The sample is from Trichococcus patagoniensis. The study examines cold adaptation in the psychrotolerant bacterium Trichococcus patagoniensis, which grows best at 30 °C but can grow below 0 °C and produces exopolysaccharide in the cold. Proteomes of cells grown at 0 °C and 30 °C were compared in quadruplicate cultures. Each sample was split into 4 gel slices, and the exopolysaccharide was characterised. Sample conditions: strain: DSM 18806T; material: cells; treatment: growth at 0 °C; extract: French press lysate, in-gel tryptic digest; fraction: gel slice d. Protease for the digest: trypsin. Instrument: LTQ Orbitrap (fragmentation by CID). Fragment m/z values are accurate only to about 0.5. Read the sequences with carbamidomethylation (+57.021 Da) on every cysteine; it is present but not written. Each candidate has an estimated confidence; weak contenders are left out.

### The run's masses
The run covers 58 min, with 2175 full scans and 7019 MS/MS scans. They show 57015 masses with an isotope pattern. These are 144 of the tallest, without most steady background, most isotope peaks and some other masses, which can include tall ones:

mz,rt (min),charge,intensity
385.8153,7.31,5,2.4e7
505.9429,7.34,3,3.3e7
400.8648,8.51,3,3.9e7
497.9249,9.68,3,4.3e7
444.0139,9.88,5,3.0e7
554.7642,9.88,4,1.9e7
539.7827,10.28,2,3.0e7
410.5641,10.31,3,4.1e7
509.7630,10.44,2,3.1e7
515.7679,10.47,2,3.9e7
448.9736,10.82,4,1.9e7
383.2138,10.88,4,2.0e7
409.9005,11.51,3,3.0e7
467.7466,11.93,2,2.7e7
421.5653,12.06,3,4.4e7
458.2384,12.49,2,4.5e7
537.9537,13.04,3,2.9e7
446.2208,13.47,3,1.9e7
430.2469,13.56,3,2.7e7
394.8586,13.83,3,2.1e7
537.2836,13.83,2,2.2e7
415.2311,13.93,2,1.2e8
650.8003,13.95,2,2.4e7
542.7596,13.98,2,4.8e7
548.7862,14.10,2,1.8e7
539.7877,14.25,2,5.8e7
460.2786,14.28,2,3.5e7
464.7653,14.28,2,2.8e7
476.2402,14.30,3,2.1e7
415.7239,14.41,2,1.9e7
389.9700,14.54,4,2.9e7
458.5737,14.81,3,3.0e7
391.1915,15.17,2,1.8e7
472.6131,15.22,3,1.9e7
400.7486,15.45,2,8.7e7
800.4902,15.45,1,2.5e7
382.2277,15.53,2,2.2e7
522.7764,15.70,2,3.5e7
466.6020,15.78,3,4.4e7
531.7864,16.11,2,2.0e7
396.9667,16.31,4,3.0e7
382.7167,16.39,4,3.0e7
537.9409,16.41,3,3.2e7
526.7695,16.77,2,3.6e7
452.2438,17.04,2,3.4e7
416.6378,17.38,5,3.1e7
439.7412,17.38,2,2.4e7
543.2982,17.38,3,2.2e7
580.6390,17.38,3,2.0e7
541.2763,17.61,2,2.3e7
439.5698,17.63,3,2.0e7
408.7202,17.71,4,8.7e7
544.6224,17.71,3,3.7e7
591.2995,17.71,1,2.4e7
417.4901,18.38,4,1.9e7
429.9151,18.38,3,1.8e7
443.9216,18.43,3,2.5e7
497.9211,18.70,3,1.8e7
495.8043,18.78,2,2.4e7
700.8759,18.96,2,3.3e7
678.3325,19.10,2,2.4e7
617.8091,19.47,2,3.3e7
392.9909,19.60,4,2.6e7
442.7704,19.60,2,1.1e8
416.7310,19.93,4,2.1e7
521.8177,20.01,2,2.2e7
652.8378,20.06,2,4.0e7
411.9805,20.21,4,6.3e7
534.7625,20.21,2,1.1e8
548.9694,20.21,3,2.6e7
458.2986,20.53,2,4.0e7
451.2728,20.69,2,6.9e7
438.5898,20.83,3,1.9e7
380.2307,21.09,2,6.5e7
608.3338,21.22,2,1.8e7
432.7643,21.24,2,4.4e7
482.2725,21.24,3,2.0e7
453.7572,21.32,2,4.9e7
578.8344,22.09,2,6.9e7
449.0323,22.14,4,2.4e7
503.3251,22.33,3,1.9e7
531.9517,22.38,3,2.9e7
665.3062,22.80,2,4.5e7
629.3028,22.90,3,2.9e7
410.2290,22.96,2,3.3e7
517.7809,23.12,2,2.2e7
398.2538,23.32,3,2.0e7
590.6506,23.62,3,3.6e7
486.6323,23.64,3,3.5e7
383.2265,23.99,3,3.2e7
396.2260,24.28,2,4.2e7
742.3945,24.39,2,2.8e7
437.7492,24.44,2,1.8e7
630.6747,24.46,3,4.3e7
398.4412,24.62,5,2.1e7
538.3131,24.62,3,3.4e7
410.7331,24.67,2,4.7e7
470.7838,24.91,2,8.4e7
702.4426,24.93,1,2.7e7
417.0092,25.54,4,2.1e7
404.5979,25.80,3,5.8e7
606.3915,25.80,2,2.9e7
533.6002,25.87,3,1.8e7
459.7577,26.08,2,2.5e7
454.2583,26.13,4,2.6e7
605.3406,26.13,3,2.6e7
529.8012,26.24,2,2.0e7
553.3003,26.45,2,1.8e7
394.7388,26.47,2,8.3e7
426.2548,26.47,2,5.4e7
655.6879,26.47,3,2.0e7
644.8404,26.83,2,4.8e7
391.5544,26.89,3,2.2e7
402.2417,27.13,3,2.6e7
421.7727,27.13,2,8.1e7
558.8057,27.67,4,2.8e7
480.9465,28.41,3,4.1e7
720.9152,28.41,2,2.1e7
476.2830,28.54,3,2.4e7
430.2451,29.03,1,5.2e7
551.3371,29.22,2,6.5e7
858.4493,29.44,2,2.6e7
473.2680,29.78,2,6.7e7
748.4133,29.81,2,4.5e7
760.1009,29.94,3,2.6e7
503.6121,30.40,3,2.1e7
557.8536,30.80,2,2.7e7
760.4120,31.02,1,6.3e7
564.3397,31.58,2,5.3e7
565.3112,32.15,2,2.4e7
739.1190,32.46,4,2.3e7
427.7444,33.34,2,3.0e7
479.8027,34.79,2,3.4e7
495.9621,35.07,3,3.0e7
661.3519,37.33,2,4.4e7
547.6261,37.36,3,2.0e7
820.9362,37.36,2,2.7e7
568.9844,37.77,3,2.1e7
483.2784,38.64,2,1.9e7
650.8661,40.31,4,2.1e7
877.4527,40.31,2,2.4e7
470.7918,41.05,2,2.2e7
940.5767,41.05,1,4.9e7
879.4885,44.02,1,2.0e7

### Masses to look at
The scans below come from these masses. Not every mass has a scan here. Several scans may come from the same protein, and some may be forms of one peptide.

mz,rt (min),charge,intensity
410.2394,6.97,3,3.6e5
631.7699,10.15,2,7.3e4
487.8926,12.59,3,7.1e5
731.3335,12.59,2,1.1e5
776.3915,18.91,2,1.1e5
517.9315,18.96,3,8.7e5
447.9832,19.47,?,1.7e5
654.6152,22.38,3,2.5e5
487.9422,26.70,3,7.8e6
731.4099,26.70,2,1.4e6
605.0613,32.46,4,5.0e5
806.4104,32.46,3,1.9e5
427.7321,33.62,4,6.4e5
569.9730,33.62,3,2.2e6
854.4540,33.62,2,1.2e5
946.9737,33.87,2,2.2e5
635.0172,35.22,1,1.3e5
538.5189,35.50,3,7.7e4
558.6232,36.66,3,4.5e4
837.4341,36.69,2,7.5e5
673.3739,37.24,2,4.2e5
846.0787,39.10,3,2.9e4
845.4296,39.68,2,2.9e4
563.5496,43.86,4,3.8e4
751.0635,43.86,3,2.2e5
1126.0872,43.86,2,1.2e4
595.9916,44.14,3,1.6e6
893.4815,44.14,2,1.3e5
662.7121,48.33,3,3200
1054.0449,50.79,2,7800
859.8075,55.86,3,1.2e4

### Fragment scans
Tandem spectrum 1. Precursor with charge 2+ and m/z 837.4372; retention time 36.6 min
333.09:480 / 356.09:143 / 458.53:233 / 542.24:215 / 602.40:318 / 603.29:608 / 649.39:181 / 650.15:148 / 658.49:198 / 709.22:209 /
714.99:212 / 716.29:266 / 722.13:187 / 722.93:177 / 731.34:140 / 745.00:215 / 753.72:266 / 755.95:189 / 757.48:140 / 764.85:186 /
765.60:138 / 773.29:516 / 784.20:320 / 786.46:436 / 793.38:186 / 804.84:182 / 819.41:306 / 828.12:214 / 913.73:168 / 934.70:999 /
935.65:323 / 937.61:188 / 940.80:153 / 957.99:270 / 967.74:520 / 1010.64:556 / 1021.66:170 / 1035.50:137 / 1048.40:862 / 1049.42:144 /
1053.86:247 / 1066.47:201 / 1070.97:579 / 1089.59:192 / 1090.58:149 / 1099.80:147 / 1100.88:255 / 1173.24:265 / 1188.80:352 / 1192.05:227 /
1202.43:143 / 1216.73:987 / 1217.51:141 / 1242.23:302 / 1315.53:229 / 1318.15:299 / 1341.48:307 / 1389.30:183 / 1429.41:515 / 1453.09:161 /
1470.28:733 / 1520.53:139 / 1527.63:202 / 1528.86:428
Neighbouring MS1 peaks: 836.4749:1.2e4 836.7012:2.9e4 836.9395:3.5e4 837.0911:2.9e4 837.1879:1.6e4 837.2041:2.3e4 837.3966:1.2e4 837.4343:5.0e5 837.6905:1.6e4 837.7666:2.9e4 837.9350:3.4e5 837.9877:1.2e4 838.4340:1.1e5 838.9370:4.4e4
Possible identities:
- ANVAEVM[+15.9949]NIIGNVEGK [confident, 99%]
From: Ribose-phosphate pyrophosphokinase (prs, A0A2T5IPA8)
Peak annotations: y3 (333.09), b4 (356.09), y6 (603.29), y7 (716.29), b7 (731.34), y14++ (745.00), b12 (1242.23), b13 (1341.48), y13 (1389.30), b15 (1527.63)

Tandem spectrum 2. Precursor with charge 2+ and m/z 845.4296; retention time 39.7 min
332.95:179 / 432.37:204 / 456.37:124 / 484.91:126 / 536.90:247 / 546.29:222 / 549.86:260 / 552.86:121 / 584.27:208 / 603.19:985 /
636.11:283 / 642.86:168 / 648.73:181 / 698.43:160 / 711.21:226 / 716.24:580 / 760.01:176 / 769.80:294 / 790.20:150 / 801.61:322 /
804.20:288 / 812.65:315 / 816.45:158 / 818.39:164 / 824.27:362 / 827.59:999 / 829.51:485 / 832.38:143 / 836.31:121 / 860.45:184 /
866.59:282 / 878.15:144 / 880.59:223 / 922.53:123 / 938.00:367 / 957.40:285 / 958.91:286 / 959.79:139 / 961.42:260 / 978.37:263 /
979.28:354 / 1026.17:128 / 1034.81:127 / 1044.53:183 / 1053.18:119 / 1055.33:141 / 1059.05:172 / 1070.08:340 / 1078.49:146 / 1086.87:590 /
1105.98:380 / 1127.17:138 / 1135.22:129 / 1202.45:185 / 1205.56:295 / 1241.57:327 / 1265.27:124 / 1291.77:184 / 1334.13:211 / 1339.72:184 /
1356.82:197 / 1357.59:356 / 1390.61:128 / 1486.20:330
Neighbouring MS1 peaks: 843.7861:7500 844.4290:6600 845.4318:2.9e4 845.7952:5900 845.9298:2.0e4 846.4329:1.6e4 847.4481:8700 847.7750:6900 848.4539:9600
Relative to scan 1, the neutral mass is about 15.98 Da heavier. Recurring here: scan 1's y6 and y7. Moved by the same mass: scan 1's b13 to 1357.59.
Possible identities:
- ANVAEVM[+31.9898]NIIGNVEGK [probable, 90%]
From: Ribose-phosphate pyrophosphokinase (prs, A0A2T5IPA8)
Peak annotations: y5 (546.29), b6 (584.27), y6 (603.19), y7 (716.24), y8 (829.51), prec-H2O++ (836.31), b9-NH3 (957.40), y11 (1205.56), b13 (1357.59)

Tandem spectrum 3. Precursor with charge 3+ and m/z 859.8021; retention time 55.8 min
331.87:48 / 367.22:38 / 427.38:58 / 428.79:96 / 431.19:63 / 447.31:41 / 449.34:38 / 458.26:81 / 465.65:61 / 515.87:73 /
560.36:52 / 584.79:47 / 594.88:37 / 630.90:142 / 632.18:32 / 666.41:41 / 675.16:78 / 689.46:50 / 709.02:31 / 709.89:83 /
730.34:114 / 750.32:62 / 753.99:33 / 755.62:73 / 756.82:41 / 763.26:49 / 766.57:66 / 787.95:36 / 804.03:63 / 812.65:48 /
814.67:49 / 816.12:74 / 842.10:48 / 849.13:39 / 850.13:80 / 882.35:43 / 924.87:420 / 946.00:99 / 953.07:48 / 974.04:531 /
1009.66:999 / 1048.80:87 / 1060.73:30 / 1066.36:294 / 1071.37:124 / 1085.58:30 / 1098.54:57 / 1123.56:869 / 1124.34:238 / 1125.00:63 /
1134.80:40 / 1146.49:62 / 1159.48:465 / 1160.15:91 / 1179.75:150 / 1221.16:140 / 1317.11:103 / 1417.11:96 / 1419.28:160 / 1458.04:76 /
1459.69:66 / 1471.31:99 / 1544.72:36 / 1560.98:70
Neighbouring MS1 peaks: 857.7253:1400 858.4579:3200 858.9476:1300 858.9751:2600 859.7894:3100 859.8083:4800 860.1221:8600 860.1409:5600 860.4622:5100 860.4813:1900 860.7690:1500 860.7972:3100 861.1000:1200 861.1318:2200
Possible identities:
- M[+15.9949]LADLAVTDAAAFTAVAEQAKAALAK [probable, 90%]
From: Large ribosomal subunit protein bL20 (rplT, A0A2T5IQY7)
Peak annotations: b4 (447.31), b5 (560.36), y14++ (709.89), b7 (730.34), y19++ (924.87), y20++ (974.04), y21++ (1009.66), y22++ (1066.36), y23++ (1123.56), b12 (1159.48), y16 (1560.98)

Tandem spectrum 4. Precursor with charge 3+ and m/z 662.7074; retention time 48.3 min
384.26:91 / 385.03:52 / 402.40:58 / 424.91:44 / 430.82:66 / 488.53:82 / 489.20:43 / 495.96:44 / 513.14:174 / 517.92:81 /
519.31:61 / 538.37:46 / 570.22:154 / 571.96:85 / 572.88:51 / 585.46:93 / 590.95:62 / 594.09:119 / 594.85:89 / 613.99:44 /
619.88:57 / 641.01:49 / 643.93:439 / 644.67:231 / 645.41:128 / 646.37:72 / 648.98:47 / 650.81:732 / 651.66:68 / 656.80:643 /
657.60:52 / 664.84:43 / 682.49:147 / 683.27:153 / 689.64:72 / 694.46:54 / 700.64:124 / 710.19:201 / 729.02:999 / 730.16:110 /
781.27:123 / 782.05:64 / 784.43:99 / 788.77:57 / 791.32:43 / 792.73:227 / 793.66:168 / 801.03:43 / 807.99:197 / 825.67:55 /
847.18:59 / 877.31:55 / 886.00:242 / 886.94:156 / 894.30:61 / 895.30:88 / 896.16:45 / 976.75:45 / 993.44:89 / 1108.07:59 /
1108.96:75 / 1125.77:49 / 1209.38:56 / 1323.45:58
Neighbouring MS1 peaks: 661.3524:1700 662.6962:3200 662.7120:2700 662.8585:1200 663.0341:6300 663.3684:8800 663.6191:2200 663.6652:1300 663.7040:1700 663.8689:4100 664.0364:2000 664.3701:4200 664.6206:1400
Possible identities:
- QSGEQGIVLVDTIKELTR [confident, 99%]
From: Divergent PAP2 family protein (C8U37_112115, A0A2T5IJ36)
Peak annotations: b4-H2O (384.26), y7++ (430.82), y8++ (488.53), b5-NH3 (513.14), b6-NH3 (570.22), y11++ (643.93), prec-H2O+++ (656.80), b7-NH3 (683.27), y12++ (700.64), y13++ (729.02), b8-H2O (781.27), y16++ (886.00), b10-H2O (993.44)

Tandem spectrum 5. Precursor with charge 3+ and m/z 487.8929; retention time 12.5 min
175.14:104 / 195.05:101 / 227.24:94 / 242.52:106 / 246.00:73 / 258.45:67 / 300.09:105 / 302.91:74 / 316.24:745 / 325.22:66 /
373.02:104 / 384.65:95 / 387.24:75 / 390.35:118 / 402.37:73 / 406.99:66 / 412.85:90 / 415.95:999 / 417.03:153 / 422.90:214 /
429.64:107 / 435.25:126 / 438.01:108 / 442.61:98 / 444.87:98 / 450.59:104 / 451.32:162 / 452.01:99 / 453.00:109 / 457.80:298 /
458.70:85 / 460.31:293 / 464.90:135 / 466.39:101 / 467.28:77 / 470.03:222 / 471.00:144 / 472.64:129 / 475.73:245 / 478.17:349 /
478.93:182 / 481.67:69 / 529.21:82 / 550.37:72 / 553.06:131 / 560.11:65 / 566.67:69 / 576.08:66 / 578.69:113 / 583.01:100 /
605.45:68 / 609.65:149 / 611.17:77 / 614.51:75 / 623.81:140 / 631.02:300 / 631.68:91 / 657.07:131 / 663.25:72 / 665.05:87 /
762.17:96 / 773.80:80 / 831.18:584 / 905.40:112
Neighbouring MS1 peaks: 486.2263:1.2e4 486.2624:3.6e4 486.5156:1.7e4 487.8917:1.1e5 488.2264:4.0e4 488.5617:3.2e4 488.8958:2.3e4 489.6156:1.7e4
Possible identities:
- SKDQQEDPEVMR [confident, 99%]
From: 7, 8-dihydropterin-6-yl-methyl-4-(Beta-D-ribofuranosyl)aminobenzene 5'-phosphate synthase (C8U37_10847, A0A2T5IL12)
Peak annotations: y1 (175.14), y5++ (316.24), y3-H2O (387.24), b7++ (415.95), b8++ (464.90), b9++ (529.21), b10++ (578.69), y10++ (623.81), b7 (831.18)

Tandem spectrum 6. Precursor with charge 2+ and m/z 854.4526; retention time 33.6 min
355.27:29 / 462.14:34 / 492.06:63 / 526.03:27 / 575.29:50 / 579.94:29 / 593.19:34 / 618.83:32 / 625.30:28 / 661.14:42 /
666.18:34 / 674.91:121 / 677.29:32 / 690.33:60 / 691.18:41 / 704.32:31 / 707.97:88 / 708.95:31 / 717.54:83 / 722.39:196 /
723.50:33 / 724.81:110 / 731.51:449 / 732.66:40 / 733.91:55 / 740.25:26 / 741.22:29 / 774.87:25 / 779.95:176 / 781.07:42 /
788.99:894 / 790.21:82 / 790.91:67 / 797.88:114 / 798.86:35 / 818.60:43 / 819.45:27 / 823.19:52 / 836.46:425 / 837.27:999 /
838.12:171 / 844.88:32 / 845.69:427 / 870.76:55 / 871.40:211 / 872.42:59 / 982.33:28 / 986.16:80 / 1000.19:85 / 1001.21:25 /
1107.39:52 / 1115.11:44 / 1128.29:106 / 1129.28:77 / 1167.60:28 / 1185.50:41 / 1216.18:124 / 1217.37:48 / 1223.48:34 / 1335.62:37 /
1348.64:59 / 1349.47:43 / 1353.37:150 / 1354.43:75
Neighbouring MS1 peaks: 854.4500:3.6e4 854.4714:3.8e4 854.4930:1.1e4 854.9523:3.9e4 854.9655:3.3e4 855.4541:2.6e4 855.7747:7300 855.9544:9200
Possible identities:
- KLLHTEDYKGYLDL [confident, 99%]
From: Pyruvate formate-lyase-activating enzyme (C8U37_10828, A0A2T5IKW2)
Peak annotations: b4 (492.06), y5 (579.94), b5 (593.19), b11++ (674.91), y6 (707.97), y6 M+1 (708.95), b6 or b12-H2O++ (722.39), y12-H2O++ (724.81), b12++ (731.51), b13++ (788.99), b7 (837.27), b7 M+1 (838.12), y7 (871.40), y7 M+1 (872.42), b8-H2O (982.33), y8 (986.16), b8 (1000.19), b8 M+1 (1001.21), b9 (1128.29), b9 M+1 (1129.28), b10 (1185.50), y10 (1216.18), y10 M+1 (1217.37), y11 (1353.37), y11 M+1 (1354.43)

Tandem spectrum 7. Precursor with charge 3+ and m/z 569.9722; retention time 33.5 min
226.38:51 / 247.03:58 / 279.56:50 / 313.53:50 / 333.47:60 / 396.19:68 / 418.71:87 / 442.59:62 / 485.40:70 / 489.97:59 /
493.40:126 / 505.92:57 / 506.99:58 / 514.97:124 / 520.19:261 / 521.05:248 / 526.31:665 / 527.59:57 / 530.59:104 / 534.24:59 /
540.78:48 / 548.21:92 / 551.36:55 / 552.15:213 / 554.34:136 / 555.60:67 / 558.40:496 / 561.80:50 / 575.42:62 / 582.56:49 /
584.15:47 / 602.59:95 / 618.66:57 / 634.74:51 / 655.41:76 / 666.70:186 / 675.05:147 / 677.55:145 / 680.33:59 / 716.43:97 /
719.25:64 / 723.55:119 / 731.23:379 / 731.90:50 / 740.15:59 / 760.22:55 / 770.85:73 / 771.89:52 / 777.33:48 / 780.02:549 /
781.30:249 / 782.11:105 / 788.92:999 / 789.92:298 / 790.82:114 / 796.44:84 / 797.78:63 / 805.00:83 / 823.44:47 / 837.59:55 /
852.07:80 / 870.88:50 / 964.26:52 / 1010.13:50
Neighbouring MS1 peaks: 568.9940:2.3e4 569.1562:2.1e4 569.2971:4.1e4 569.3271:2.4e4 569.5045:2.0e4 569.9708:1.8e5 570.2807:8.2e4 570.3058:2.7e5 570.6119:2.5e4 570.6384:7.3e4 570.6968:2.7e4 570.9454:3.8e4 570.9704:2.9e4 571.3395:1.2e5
The same neutral mass as scan 6, at another charge and at about the same time. Shared peaks include scan 6's b7, b11++, b12++ and b13++.
Possible identities:
- KLLHTEDYKGYLDL [confident, 99%]
From: Pyruvate formate-lyase-activating enzyme (C8U37_10828, A0A2T5IKW2)
Peak annotations: y2 (247.03), b13+++ (526.31), y9++ (558.40), b5-H2O (575.42), b11++ (675.05), y11++ (677.55), b12++ (731.23), b13-H2O++ (780.02), b13++ (788.92), b7 (837.59)

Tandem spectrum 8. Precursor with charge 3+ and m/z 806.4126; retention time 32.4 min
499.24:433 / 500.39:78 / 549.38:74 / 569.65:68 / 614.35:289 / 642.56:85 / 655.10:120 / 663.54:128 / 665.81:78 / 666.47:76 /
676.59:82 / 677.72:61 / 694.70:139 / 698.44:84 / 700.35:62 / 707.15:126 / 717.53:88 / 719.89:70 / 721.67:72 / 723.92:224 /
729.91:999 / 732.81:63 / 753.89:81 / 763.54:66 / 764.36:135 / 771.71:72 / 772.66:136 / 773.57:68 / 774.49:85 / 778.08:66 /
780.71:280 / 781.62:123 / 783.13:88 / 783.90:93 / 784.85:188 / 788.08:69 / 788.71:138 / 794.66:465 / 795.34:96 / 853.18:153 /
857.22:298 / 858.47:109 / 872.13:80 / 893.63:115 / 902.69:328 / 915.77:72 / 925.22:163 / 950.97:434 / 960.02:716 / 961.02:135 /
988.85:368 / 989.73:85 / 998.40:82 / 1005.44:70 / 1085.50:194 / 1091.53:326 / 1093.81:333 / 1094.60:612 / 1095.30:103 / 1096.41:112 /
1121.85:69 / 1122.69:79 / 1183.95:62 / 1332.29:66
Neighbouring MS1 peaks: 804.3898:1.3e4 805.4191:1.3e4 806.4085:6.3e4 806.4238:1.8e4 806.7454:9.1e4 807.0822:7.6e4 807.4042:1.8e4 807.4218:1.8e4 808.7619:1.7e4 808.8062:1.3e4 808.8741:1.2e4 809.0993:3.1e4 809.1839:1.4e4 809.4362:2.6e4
Possible identities:
- TEPLKGFVHSTESFGSVDGPGIR [confident, 99%]
From: Pyruvate formate-lyase-activating enzyme (C8U37_10828, A0A2T5IKW2)
Peak annotations: y5 (499.24), y5 M+1 (500.39), y6 (614.35), b13-H2O++ (698.44), b13++ (707.15), y21+++ (729.91), y15-H2O++ (764.36), b14++ (780.71), b16++ (853.18), y9 (857.22), b17-H2O++ (893.63), b17++ (902.69), y18++ (925.22), b18-H2O++ (950.97), b18++ (960.02), y19++ or b19++ (988.85), y11 (1091.53), y21++ (1093.81), b10 (1096.41)

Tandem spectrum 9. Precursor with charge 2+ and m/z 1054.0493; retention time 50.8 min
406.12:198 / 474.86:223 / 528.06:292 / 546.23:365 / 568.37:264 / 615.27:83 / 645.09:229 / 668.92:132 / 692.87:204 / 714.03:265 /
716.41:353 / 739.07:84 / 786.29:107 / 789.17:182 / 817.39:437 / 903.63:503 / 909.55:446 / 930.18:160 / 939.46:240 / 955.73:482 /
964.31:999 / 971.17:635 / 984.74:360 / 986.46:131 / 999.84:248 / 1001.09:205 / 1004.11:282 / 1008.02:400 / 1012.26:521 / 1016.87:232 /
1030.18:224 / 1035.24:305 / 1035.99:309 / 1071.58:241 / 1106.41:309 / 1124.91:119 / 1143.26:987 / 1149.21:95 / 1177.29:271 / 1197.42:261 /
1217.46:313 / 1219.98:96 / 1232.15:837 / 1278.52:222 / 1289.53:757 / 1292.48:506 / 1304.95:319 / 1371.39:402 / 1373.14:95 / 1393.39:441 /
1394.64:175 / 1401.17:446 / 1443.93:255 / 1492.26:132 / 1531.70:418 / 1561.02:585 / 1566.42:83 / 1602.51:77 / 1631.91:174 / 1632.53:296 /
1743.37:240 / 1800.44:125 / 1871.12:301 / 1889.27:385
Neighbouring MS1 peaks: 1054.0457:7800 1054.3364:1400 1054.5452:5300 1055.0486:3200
Possible identities:
- MLADLAVTDAAAFTAVAEQAK [confident, 99%]
From: Large ribosomal subunit protein bL20 (rplT, A0A2T5IQY7)
Peak annotations: y4 (474.86), y5-H2O (528.06), y5 (546.23), b6 (615.27), y6 (645.09), b7 (714.03), y7 (716.41), y8 (817.39), b9 (930.18), y9 (964.31), y10 (1035.24), y11 (1106.41), b12 (1143.26), y12 (1177.29), y13 (1292.48), y14 (1393.39), b17 (1632.53)

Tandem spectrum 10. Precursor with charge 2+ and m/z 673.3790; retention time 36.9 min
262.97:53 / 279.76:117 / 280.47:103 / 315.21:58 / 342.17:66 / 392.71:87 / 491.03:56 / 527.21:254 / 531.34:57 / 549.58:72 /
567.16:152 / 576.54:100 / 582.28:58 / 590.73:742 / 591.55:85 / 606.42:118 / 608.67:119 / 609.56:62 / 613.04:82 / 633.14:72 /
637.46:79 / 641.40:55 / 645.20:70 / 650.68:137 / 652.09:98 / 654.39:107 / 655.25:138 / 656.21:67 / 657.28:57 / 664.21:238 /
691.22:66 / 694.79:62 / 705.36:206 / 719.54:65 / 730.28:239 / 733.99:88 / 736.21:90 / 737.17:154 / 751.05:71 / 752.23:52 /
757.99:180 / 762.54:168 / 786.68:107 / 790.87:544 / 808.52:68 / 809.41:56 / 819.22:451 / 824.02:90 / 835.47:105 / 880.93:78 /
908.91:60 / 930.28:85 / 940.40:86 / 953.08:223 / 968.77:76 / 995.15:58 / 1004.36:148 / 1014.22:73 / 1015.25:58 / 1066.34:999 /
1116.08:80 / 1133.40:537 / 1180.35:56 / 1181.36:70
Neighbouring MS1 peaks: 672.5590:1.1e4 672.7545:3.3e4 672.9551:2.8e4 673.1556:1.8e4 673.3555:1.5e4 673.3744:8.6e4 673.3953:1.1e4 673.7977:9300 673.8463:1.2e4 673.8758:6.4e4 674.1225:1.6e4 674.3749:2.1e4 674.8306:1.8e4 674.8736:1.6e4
Possible identities:
- LVEGKPLSEINF [confident, 99%]
From: Sortase A (C8U37_11016, A0A2T5IJV4)
Peak annotations: y2-NH3 (262.97), y2 (279.76), b3 (342.17), b5 (527.21), y10++ (567.16), b11++ (590.73), prec-H2O++ (664.21), b7 (737.17), y7 (819.22), y8-NH3 (930.28), y9 (1004.36), b10 (1066.34), y10 (1133.40), b11 (1180.35)

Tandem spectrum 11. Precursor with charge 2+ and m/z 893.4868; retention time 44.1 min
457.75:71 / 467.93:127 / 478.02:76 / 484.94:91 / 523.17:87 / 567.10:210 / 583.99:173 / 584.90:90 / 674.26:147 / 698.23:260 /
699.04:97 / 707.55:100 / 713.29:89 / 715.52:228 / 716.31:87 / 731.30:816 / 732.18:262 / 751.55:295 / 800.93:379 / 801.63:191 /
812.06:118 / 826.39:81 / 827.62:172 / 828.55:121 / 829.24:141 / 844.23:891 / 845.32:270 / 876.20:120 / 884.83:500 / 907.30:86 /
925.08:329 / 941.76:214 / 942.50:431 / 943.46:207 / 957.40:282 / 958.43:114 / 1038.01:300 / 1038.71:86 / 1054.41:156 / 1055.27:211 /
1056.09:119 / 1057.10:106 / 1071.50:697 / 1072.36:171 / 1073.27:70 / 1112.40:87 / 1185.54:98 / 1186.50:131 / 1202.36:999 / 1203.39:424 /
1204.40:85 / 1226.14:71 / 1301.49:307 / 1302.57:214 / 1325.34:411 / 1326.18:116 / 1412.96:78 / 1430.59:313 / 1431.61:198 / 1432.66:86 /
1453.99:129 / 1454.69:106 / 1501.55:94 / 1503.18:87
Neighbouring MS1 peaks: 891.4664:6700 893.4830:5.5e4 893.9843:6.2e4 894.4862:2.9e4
Possible identities:
- ANVAEVMNIIGNVEGKK [confident, 99%]
From: Ribose-phosphate pyrophosphokinase (prs, A0A2T5IPA8)
Peak annotations: b5-NH3 (467.93), b5 (484.94), b6-NH3 (567.10), b6 (583.99), y6 (674.26), b7-NH3 (698.23), b7-NH3 M+1 (699.04), y7-H2O (713.29), y7 (731.30), y7 M+1 (732.18), y14++ (751.55), y15++ (800.93), y8-H2O (826.39), b8 (829.24), y8 (844.23), y8 M+1 (845.32), b9 (942.50), b9 M+1 (943.46), y9 (957.40), y9 M+1 (958.43), y10-NH3 (1054.41), b10 (1055.27), b10 M+1 (1056.09), y10 (1071.50), y10 M+1 (1072.36), b11 (1112.40), y11-NH3 (1185.54), y11 (1202.36), y11 M+1 (1203.39), y12 (1301.49), y12 M+1 (1302.57), b13 (1325.34), b13 M+1 (1326.18), y13 (1430.59), y13 M+1 (1431.61), b14 (1454.69), y14 (1501.55)

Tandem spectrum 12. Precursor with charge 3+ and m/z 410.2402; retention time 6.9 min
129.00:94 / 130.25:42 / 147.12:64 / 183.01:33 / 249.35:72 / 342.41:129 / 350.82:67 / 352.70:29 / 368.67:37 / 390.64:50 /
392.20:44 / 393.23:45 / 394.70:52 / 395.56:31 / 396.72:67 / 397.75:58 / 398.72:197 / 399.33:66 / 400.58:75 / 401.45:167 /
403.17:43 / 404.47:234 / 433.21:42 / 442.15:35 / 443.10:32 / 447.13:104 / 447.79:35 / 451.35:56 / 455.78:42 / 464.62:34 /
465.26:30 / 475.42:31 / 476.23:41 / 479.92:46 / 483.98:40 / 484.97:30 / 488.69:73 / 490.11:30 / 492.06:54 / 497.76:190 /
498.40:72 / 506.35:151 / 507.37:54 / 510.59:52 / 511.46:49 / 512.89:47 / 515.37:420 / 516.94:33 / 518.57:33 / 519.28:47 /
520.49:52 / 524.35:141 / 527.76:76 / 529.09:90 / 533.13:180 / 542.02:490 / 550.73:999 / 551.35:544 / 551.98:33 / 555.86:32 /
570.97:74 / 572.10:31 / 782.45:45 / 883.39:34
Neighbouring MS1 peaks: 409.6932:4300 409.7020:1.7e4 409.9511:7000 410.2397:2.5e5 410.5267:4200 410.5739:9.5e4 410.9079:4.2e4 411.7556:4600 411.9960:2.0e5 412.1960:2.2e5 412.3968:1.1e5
Possible identities:
- KAQSREPITAK [confident, 99%]
From: Ribose-phosphate pyrophosphokinase (prs, A0A2T5IPA8)
Peak annotations: y1-H2O (129.00), y7-H2O++ or b7++ (398.72), prec-H2O+++ (404.47), b8-NH3++ or b8-H2O++ (447.13), b9-NH3++ or b9-H2O++ (497.76), b9++ or y9-H2O++ (506.35), y9++ (515.37), y5 (529.09), b10-NH3++ or b10-H2O++ (533.13), b10++ (542.02), y10++ (550.73)

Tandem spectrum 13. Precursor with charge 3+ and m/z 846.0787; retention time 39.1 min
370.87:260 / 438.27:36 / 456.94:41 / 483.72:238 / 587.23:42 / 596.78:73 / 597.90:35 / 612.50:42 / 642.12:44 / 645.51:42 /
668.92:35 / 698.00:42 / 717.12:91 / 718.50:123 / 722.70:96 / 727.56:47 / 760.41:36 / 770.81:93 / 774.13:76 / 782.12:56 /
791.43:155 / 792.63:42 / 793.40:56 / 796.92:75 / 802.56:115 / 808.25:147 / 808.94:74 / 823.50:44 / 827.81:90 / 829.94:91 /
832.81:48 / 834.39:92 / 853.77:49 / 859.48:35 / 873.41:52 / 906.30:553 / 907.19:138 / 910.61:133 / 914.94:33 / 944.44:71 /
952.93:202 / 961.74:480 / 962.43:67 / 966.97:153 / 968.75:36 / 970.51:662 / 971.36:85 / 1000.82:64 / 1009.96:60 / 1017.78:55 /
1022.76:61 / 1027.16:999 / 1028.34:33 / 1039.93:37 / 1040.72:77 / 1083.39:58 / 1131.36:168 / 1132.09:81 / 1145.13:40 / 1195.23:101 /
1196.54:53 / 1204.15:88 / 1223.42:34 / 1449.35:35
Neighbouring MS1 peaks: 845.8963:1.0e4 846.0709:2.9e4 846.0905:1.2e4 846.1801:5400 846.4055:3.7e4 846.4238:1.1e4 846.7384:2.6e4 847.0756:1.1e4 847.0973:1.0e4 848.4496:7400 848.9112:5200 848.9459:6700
Possible identities:
- [-17.0265]-QGSDLLQDDFSHEHNLIITDAGK [confident, 99%]
From: 7, 8-dihydropterin-6-yl-methyl-4-(Beta-D-ribofuranosyl)aminobenzene 5'-phosphate synthase (C8U37_10847, A0A2T5IL12)
Peak annotations: b4 (370.87), y7 (717.12), y19+++ (722.70), y14++ (791.43), b15++ (853.77), y16++ (906.30), b16++ (910.61), y9 (944.44), y17-NH3++ or y17-H2O++ (961.74), b17++ (966.97), y17++ (970.51), y18++ (1027.16), y19++ (1083.39), b20++ (1131.36), b22++ (1195.23)

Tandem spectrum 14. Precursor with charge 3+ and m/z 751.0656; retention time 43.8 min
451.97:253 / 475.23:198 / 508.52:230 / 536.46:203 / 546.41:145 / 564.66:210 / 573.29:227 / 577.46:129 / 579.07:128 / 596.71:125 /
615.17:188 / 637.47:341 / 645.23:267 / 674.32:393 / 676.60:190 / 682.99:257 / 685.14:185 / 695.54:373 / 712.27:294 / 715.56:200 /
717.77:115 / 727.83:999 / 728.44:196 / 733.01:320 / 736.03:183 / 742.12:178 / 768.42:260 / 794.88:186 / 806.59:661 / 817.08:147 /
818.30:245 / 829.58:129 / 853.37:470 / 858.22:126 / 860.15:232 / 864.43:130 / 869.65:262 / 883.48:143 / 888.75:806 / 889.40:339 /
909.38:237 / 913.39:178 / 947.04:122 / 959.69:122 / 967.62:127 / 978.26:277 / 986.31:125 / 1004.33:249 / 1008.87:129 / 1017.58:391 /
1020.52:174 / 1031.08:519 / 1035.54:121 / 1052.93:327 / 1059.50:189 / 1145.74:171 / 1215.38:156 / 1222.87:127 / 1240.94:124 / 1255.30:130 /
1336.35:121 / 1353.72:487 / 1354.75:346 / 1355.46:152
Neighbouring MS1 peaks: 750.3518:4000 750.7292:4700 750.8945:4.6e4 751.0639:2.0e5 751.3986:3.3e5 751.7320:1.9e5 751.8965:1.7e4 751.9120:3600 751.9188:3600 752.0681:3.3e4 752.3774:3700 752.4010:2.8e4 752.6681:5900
Relative to scan 9, this peptide measures about 144.09 Da heavier. Shared peaks include scan 9's y4, y5, y6 and y10.
Possible identities:
- KM[+15.9949]LADLAVTDAAAFTAVAEQAK [confident, 99%]
From: Large ribosomal subunit protein bL20 (rplT, A0A2T5IQY7)
Peak annotations: y4 (475.23), y5 (546.41), b11++ (573.29), y6 (645.23), b14++ (717.77), b15++ (768.42), b17++ (853.37), b18++ (888.75), b9 (959.69), b20++ (1017.58), y10 (1035.54), b21++ (1052.93), b11 (1145.74)

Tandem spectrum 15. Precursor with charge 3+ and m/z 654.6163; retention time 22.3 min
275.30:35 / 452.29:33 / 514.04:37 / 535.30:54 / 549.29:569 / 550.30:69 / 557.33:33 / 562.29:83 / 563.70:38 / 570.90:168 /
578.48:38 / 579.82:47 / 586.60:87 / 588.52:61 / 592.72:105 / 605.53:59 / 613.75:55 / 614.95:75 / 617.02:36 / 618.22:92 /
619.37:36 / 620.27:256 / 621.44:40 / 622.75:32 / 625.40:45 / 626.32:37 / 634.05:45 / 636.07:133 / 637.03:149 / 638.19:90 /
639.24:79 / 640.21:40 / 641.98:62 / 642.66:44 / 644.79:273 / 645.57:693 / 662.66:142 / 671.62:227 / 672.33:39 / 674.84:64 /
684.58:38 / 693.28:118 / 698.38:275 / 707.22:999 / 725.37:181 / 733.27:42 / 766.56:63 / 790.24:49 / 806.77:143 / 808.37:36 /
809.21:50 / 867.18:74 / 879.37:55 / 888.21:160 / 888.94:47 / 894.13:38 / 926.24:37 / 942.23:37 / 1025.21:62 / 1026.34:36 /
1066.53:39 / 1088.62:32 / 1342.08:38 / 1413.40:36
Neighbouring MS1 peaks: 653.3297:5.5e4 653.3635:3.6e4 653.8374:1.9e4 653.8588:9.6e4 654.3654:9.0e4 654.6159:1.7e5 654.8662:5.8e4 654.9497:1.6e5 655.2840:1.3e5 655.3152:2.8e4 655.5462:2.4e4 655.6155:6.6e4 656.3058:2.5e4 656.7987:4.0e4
Possible identities:
- ADYYTCHCTGLAPYNR [confident, 99%]
From: 7, 8-dihydropterin-6-yl-methyl-4-(Beta-D-ribofuranosyl)aminobenzene 5'-phosphate synthase (C8U37_10847, A0A2T5IL12)
Peak annotations: y4++ (275.30), y3 (452.29), y4 (549.29), y4 M+1 (550.30), y14+++ (592.72), y5 (620.27), y5 M+1 (621.44), b11-H2O++ (662.66), b11++ (671.62), y11++ (674.84), b12-H2O++ (698.38), b12++ (707.22), y12++ (725.37), y6 (733.27), y13++ (806.77), y14++ (888.21)

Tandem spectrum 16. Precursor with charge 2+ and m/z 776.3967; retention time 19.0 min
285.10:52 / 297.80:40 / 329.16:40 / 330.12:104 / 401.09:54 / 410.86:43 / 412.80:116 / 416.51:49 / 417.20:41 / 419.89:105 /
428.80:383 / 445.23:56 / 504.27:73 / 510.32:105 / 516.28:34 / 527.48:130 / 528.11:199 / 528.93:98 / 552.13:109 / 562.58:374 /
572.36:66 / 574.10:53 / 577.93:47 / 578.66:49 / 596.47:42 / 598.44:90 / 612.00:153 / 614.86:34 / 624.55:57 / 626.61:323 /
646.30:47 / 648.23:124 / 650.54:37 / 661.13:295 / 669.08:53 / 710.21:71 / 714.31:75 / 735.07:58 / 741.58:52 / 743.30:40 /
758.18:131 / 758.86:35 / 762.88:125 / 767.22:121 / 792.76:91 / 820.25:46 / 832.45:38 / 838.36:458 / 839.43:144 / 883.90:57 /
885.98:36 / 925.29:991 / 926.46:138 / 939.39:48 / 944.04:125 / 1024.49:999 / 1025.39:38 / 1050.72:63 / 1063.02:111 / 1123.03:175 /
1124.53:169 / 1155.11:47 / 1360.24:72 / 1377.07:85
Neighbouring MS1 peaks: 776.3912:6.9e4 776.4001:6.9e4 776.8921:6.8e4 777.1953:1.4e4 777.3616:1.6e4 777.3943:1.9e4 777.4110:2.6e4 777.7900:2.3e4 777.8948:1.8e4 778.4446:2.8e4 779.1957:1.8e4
Possible identities:
- DDVVVVSPDHGGVTR [confident, 99%]
From: Ribose-phosphate pyrophosphokinase (prs, A0A2T5IPA8)
Peak annotations: b3 (330.12), a4 (401.09), y8++ (419.89), b4 (428.80), b5-H2O (510.32), b5 (528.11), y11++ (562.58), y12++ (612.00), y6 (626.61), b7 (714.31), prec-H2O++ (767.22), y8-H2O (820.25), y8 (838.36), y8 M+1 (839.43), y9 (925.29), y10 (1024.49), y10 M+1 (1025.39)

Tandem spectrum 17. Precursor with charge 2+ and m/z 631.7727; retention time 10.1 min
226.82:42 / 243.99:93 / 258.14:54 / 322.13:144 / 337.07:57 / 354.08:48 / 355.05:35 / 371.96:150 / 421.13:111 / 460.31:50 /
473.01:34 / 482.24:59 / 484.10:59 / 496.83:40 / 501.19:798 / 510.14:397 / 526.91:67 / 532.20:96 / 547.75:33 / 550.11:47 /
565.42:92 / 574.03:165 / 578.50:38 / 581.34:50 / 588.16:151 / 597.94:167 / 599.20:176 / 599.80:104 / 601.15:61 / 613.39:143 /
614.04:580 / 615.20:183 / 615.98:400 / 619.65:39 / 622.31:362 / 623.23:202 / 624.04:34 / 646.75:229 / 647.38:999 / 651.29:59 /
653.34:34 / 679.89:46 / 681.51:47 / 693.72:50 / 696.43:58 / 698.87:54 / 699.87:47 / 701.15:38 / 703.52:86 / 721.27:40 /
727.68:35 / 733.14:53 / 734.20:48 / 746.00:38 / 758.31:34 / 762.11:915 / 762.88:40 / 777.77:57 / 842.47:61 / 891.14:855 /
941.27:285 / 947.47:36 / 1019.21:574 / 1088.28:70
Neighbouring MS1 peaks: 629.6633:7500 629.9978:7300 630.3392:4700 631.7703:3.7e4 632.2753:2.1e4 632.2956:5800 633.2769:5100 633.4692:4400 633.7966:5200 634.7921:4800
Possible identities:
- DQQEDPEVM[+15.9949]R [confident, 99%]
From: 7, 8-dihydropterin-6-yl-methyl-4-(Beta-D-ribofuranosyl)aminobenzene 5'-phosphate synthase (C8U37_10847, A0A2T5IL12)
Peak annotations: b2-NH3 (226.82), b2 (243.99), y2 (322.13), b3-H2O (354.08), b3 (371.96), y3 (421.13), a4 (473.01), b4-NH3 (484.10), b4 (501.19), y8++ (510.14), y4-H2O (532.20), y4 (550.11), y9-H2O++ (565.42), y9++ (574.03), a5 (588.16), b5-H2O (597.94), b5-NH3 (599.20), b5 (615.98), prec-H2O++ (622.31), y5 (647.38), y6 (762.11), y7 (891.14), b8 (941.27), y8 (1019.21), b9 (1088.28)

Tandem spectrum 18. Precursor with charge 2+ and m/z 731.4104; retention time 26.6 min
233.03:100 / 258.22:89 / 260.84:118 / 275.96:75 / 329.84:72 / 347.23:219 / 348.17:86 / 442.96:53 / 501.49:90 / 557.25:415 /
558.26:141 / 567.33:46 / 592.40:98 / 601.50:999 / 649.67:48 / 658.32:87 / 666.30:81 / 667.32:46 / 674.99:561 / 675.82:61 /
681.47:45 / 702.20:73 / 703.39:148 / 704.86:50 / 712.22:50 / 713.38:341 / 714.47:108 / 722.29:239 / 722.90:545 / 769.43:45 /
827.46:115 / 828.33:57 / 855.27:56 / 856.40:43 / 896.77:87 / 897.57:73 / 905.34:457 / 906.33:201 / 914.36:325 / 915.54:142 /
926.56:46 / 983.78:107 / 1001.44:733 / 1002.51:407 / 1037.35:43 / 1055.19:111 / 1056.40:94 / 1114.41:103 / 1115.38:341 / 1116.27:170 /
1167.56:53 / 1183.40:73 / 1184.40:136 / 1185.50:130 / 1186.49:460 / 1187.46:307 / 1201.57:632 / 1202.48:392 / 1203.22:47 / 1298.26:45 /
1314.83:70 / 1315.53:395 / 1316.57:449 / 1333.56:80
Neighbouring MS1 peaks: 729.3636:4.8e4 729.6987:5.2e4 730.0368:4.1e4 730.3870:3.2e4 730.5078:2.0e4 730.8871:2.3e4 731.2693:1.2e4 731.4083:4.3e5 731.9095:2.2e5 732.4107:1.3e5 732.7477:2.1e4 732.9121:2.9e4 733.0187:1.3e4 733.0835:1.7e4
Possible identities:
- IFSLSSNRPLAEK [confident, 99%]
From: Ribose-phosphate pyrophosphokinase (prs, A0A2T5IPA8)
Peak annotations: a2 (233.03), b2 (260.84), y2 (275.96), y3 (347.23), y9++ or b9++ (501.49), y5 (557.25), y5 M+1 (558.26), y11-H2O++ (592.40), y11++ (601.50), b12++ (658.32), y12++ (674.99), y6 (713.38), y6 M+1 (714.47), prec-H2O++ (722.29), y7 (827.46), y7 M+1 (828.33), b8 (905.34), b8 M+1 (906.33), y8 (914.36), y8 M+1 (915.54), y9 (1001.44), y10 (1114.41), b10 (1115.38), b10 M+1 (1116.27), y11-NH3 (1184.40), b11 (1186.49), b11 M+1 (1187.46), y11 (1201.57), y11 M+1 (1202.48), b12 (1315.53)

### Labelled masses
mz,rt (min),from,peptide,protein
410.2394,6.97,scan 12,KAQSREPITAK,prs
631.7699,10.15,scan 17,DQQEDPEVM[+15.9949]R,"7, 8-dihydropterin-6-yl-methyl-4-(Beta-D-ribofuranosyl)aminobenzene 5'-phosphate synthase (A0A2T5IL12)"
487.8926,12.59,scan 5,SKDQQEDPEVMR,"7, 8-dihydropterin-6-yl-methyl-4-(Beta-D-ribofuranosyl)aminobenzene 5'-phosphate synthase (A0A2T5IL12)"
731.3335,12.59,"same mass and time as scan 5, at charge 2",SKDQQEDPEVMR,"7, 8-dihydropterin-6-yl-methyl-4-(Beta-D-ribofuranosyl)aminobenzene 5'-phosphate synthase (A0A2T5IL12)"
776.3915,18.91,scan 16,DDVVVVSPDHGGVTR,prs
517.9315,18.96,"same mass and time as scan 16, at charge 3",DDVVVVSPDHGGVTR,prs
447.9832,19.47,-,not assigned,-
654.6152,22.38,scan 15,ADYYTCHCTGLAPYNR,"7, 8-dihydropterin-6-yl-methyl-4-(Beta-D-ribofuranosyl)aminobenzene 5'-phosphate synthase (A0A2T5IL12)"
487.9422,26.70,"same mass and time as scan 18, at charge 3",IFSLSSNRPLAEK,prs
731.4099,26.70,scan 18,IFSLSSNRPLAEK,prs
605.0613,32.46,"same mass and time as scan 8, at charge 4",TEPLKGFVHSTESFGSVDGPGIR,Pyruvate formate-lyase-activating enzyme (A0A2T5IKW2)
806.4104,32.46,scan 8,TEPLKGFVHSTESFGSVDGPGIR,Pyruvate formate-lyase-activating enzyme (A0A2T5IKW2)
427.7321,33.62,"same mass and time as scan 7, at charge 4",KLLHTEDYKGYLDL,Pyruvate formate-lyase-activating enzyme (A0A2T5IKW2)
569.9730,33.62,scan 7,KLLHTEDYKGYLDL,Pyruvate formate-lyase-activating enzyme (A0A2T5IKW2)
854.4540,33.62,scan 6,KLLHTEDYKGYLDL,Pyruvate formate-lyase-activating enzyme (A0A2T5IKW2)
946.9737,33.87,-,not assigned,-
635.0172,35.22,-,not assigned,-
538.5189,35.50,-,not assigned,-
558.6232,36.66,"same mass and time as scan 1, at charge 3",ANVAEVM[+15.9949]NIIGNVEGK,prs
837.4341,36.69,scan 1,ANVAEVM[+15.9949]NIIGNVEGK,prs
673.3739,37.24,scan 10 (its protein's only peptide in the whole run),LVEGKPLSEINF,Sortase A (A0A2T5IJV4) (rests on one peptide)
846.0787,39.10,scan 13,[-17.0265]-QGSDLLQDDFSHEHNLIITDAGK,"7, 8-dihydropterin-6-yl-methyl-4-(Beta-D-ribofuranosyl)aminobenzene 5'-phosphate synthase (A0A2T5IL12)"
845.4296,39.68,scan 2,ANVAEVM[+31.9898]NIIGNVEGK,prs
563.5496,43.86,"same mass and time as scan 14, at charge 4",KM[+15.9949]LADLAVTDAAAFTAVAEQAK,rplT
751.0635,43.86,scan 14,KM[+15.9949]LADLAVTDAAAFTAVAEQAK,rplT
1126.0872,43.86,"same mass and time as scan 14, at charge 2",KM[+15.9949]LADLAVTDAAAFTAVAEQAK,rplT
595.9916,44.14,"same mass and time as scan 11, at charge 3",ANVAEVMNIIGNVEGKK,prs
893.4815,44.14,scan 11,ANVAEVMNIIGNVEGKK,prs
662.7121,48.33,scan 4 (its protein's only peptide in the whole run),QSGEQGIVLVDTIKELTR,Divergent PAP2 family protein (A0A2T5IJ36) (rests on one peptide)
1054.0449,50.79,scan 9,MLADLAVTDAAAFTAVAEQAK,rplT
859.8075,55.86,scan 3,M[+15.9949]LADLAVTDAAAFTAVAEQAKAALAK,rplT

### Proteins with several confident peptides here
- Scans 1, 2, 11, 12, 16 and 18: 5 peptides of Ribose-phosphate pyrophosphokinase (prs, A0A2T5IPA8). These scans cover residues 12-24, 106-116, 169-183 and 205-221 of its 326 residues.
- Scans 3, 9 and 14: 3 peptides of Large ribosomal subunit protein bL20 (rplT, A0A2T5IQY7). These scans cover residues 93-119 of its 119 residues.
- Scans 5, 13, 15 and 17: 4 peptides of 7, 8-dihydropterin-6-yl-methyl-4-(Beta-D-ribofuranosyl)aminobenzene 5'-phosphate synthase (C8U37_10847, A0A2T5IL12). These scans cover residues 154-176, 216-227 and 238-253 of its 274 residues.
- Scans 6, 7 and 8: 2 peptides of Pyruvate formate-lyase-activating enzyme (C8U37_10828, A0A2T5IKW2). These scans cover residues 2-24 and 240-253 of its 253 residues.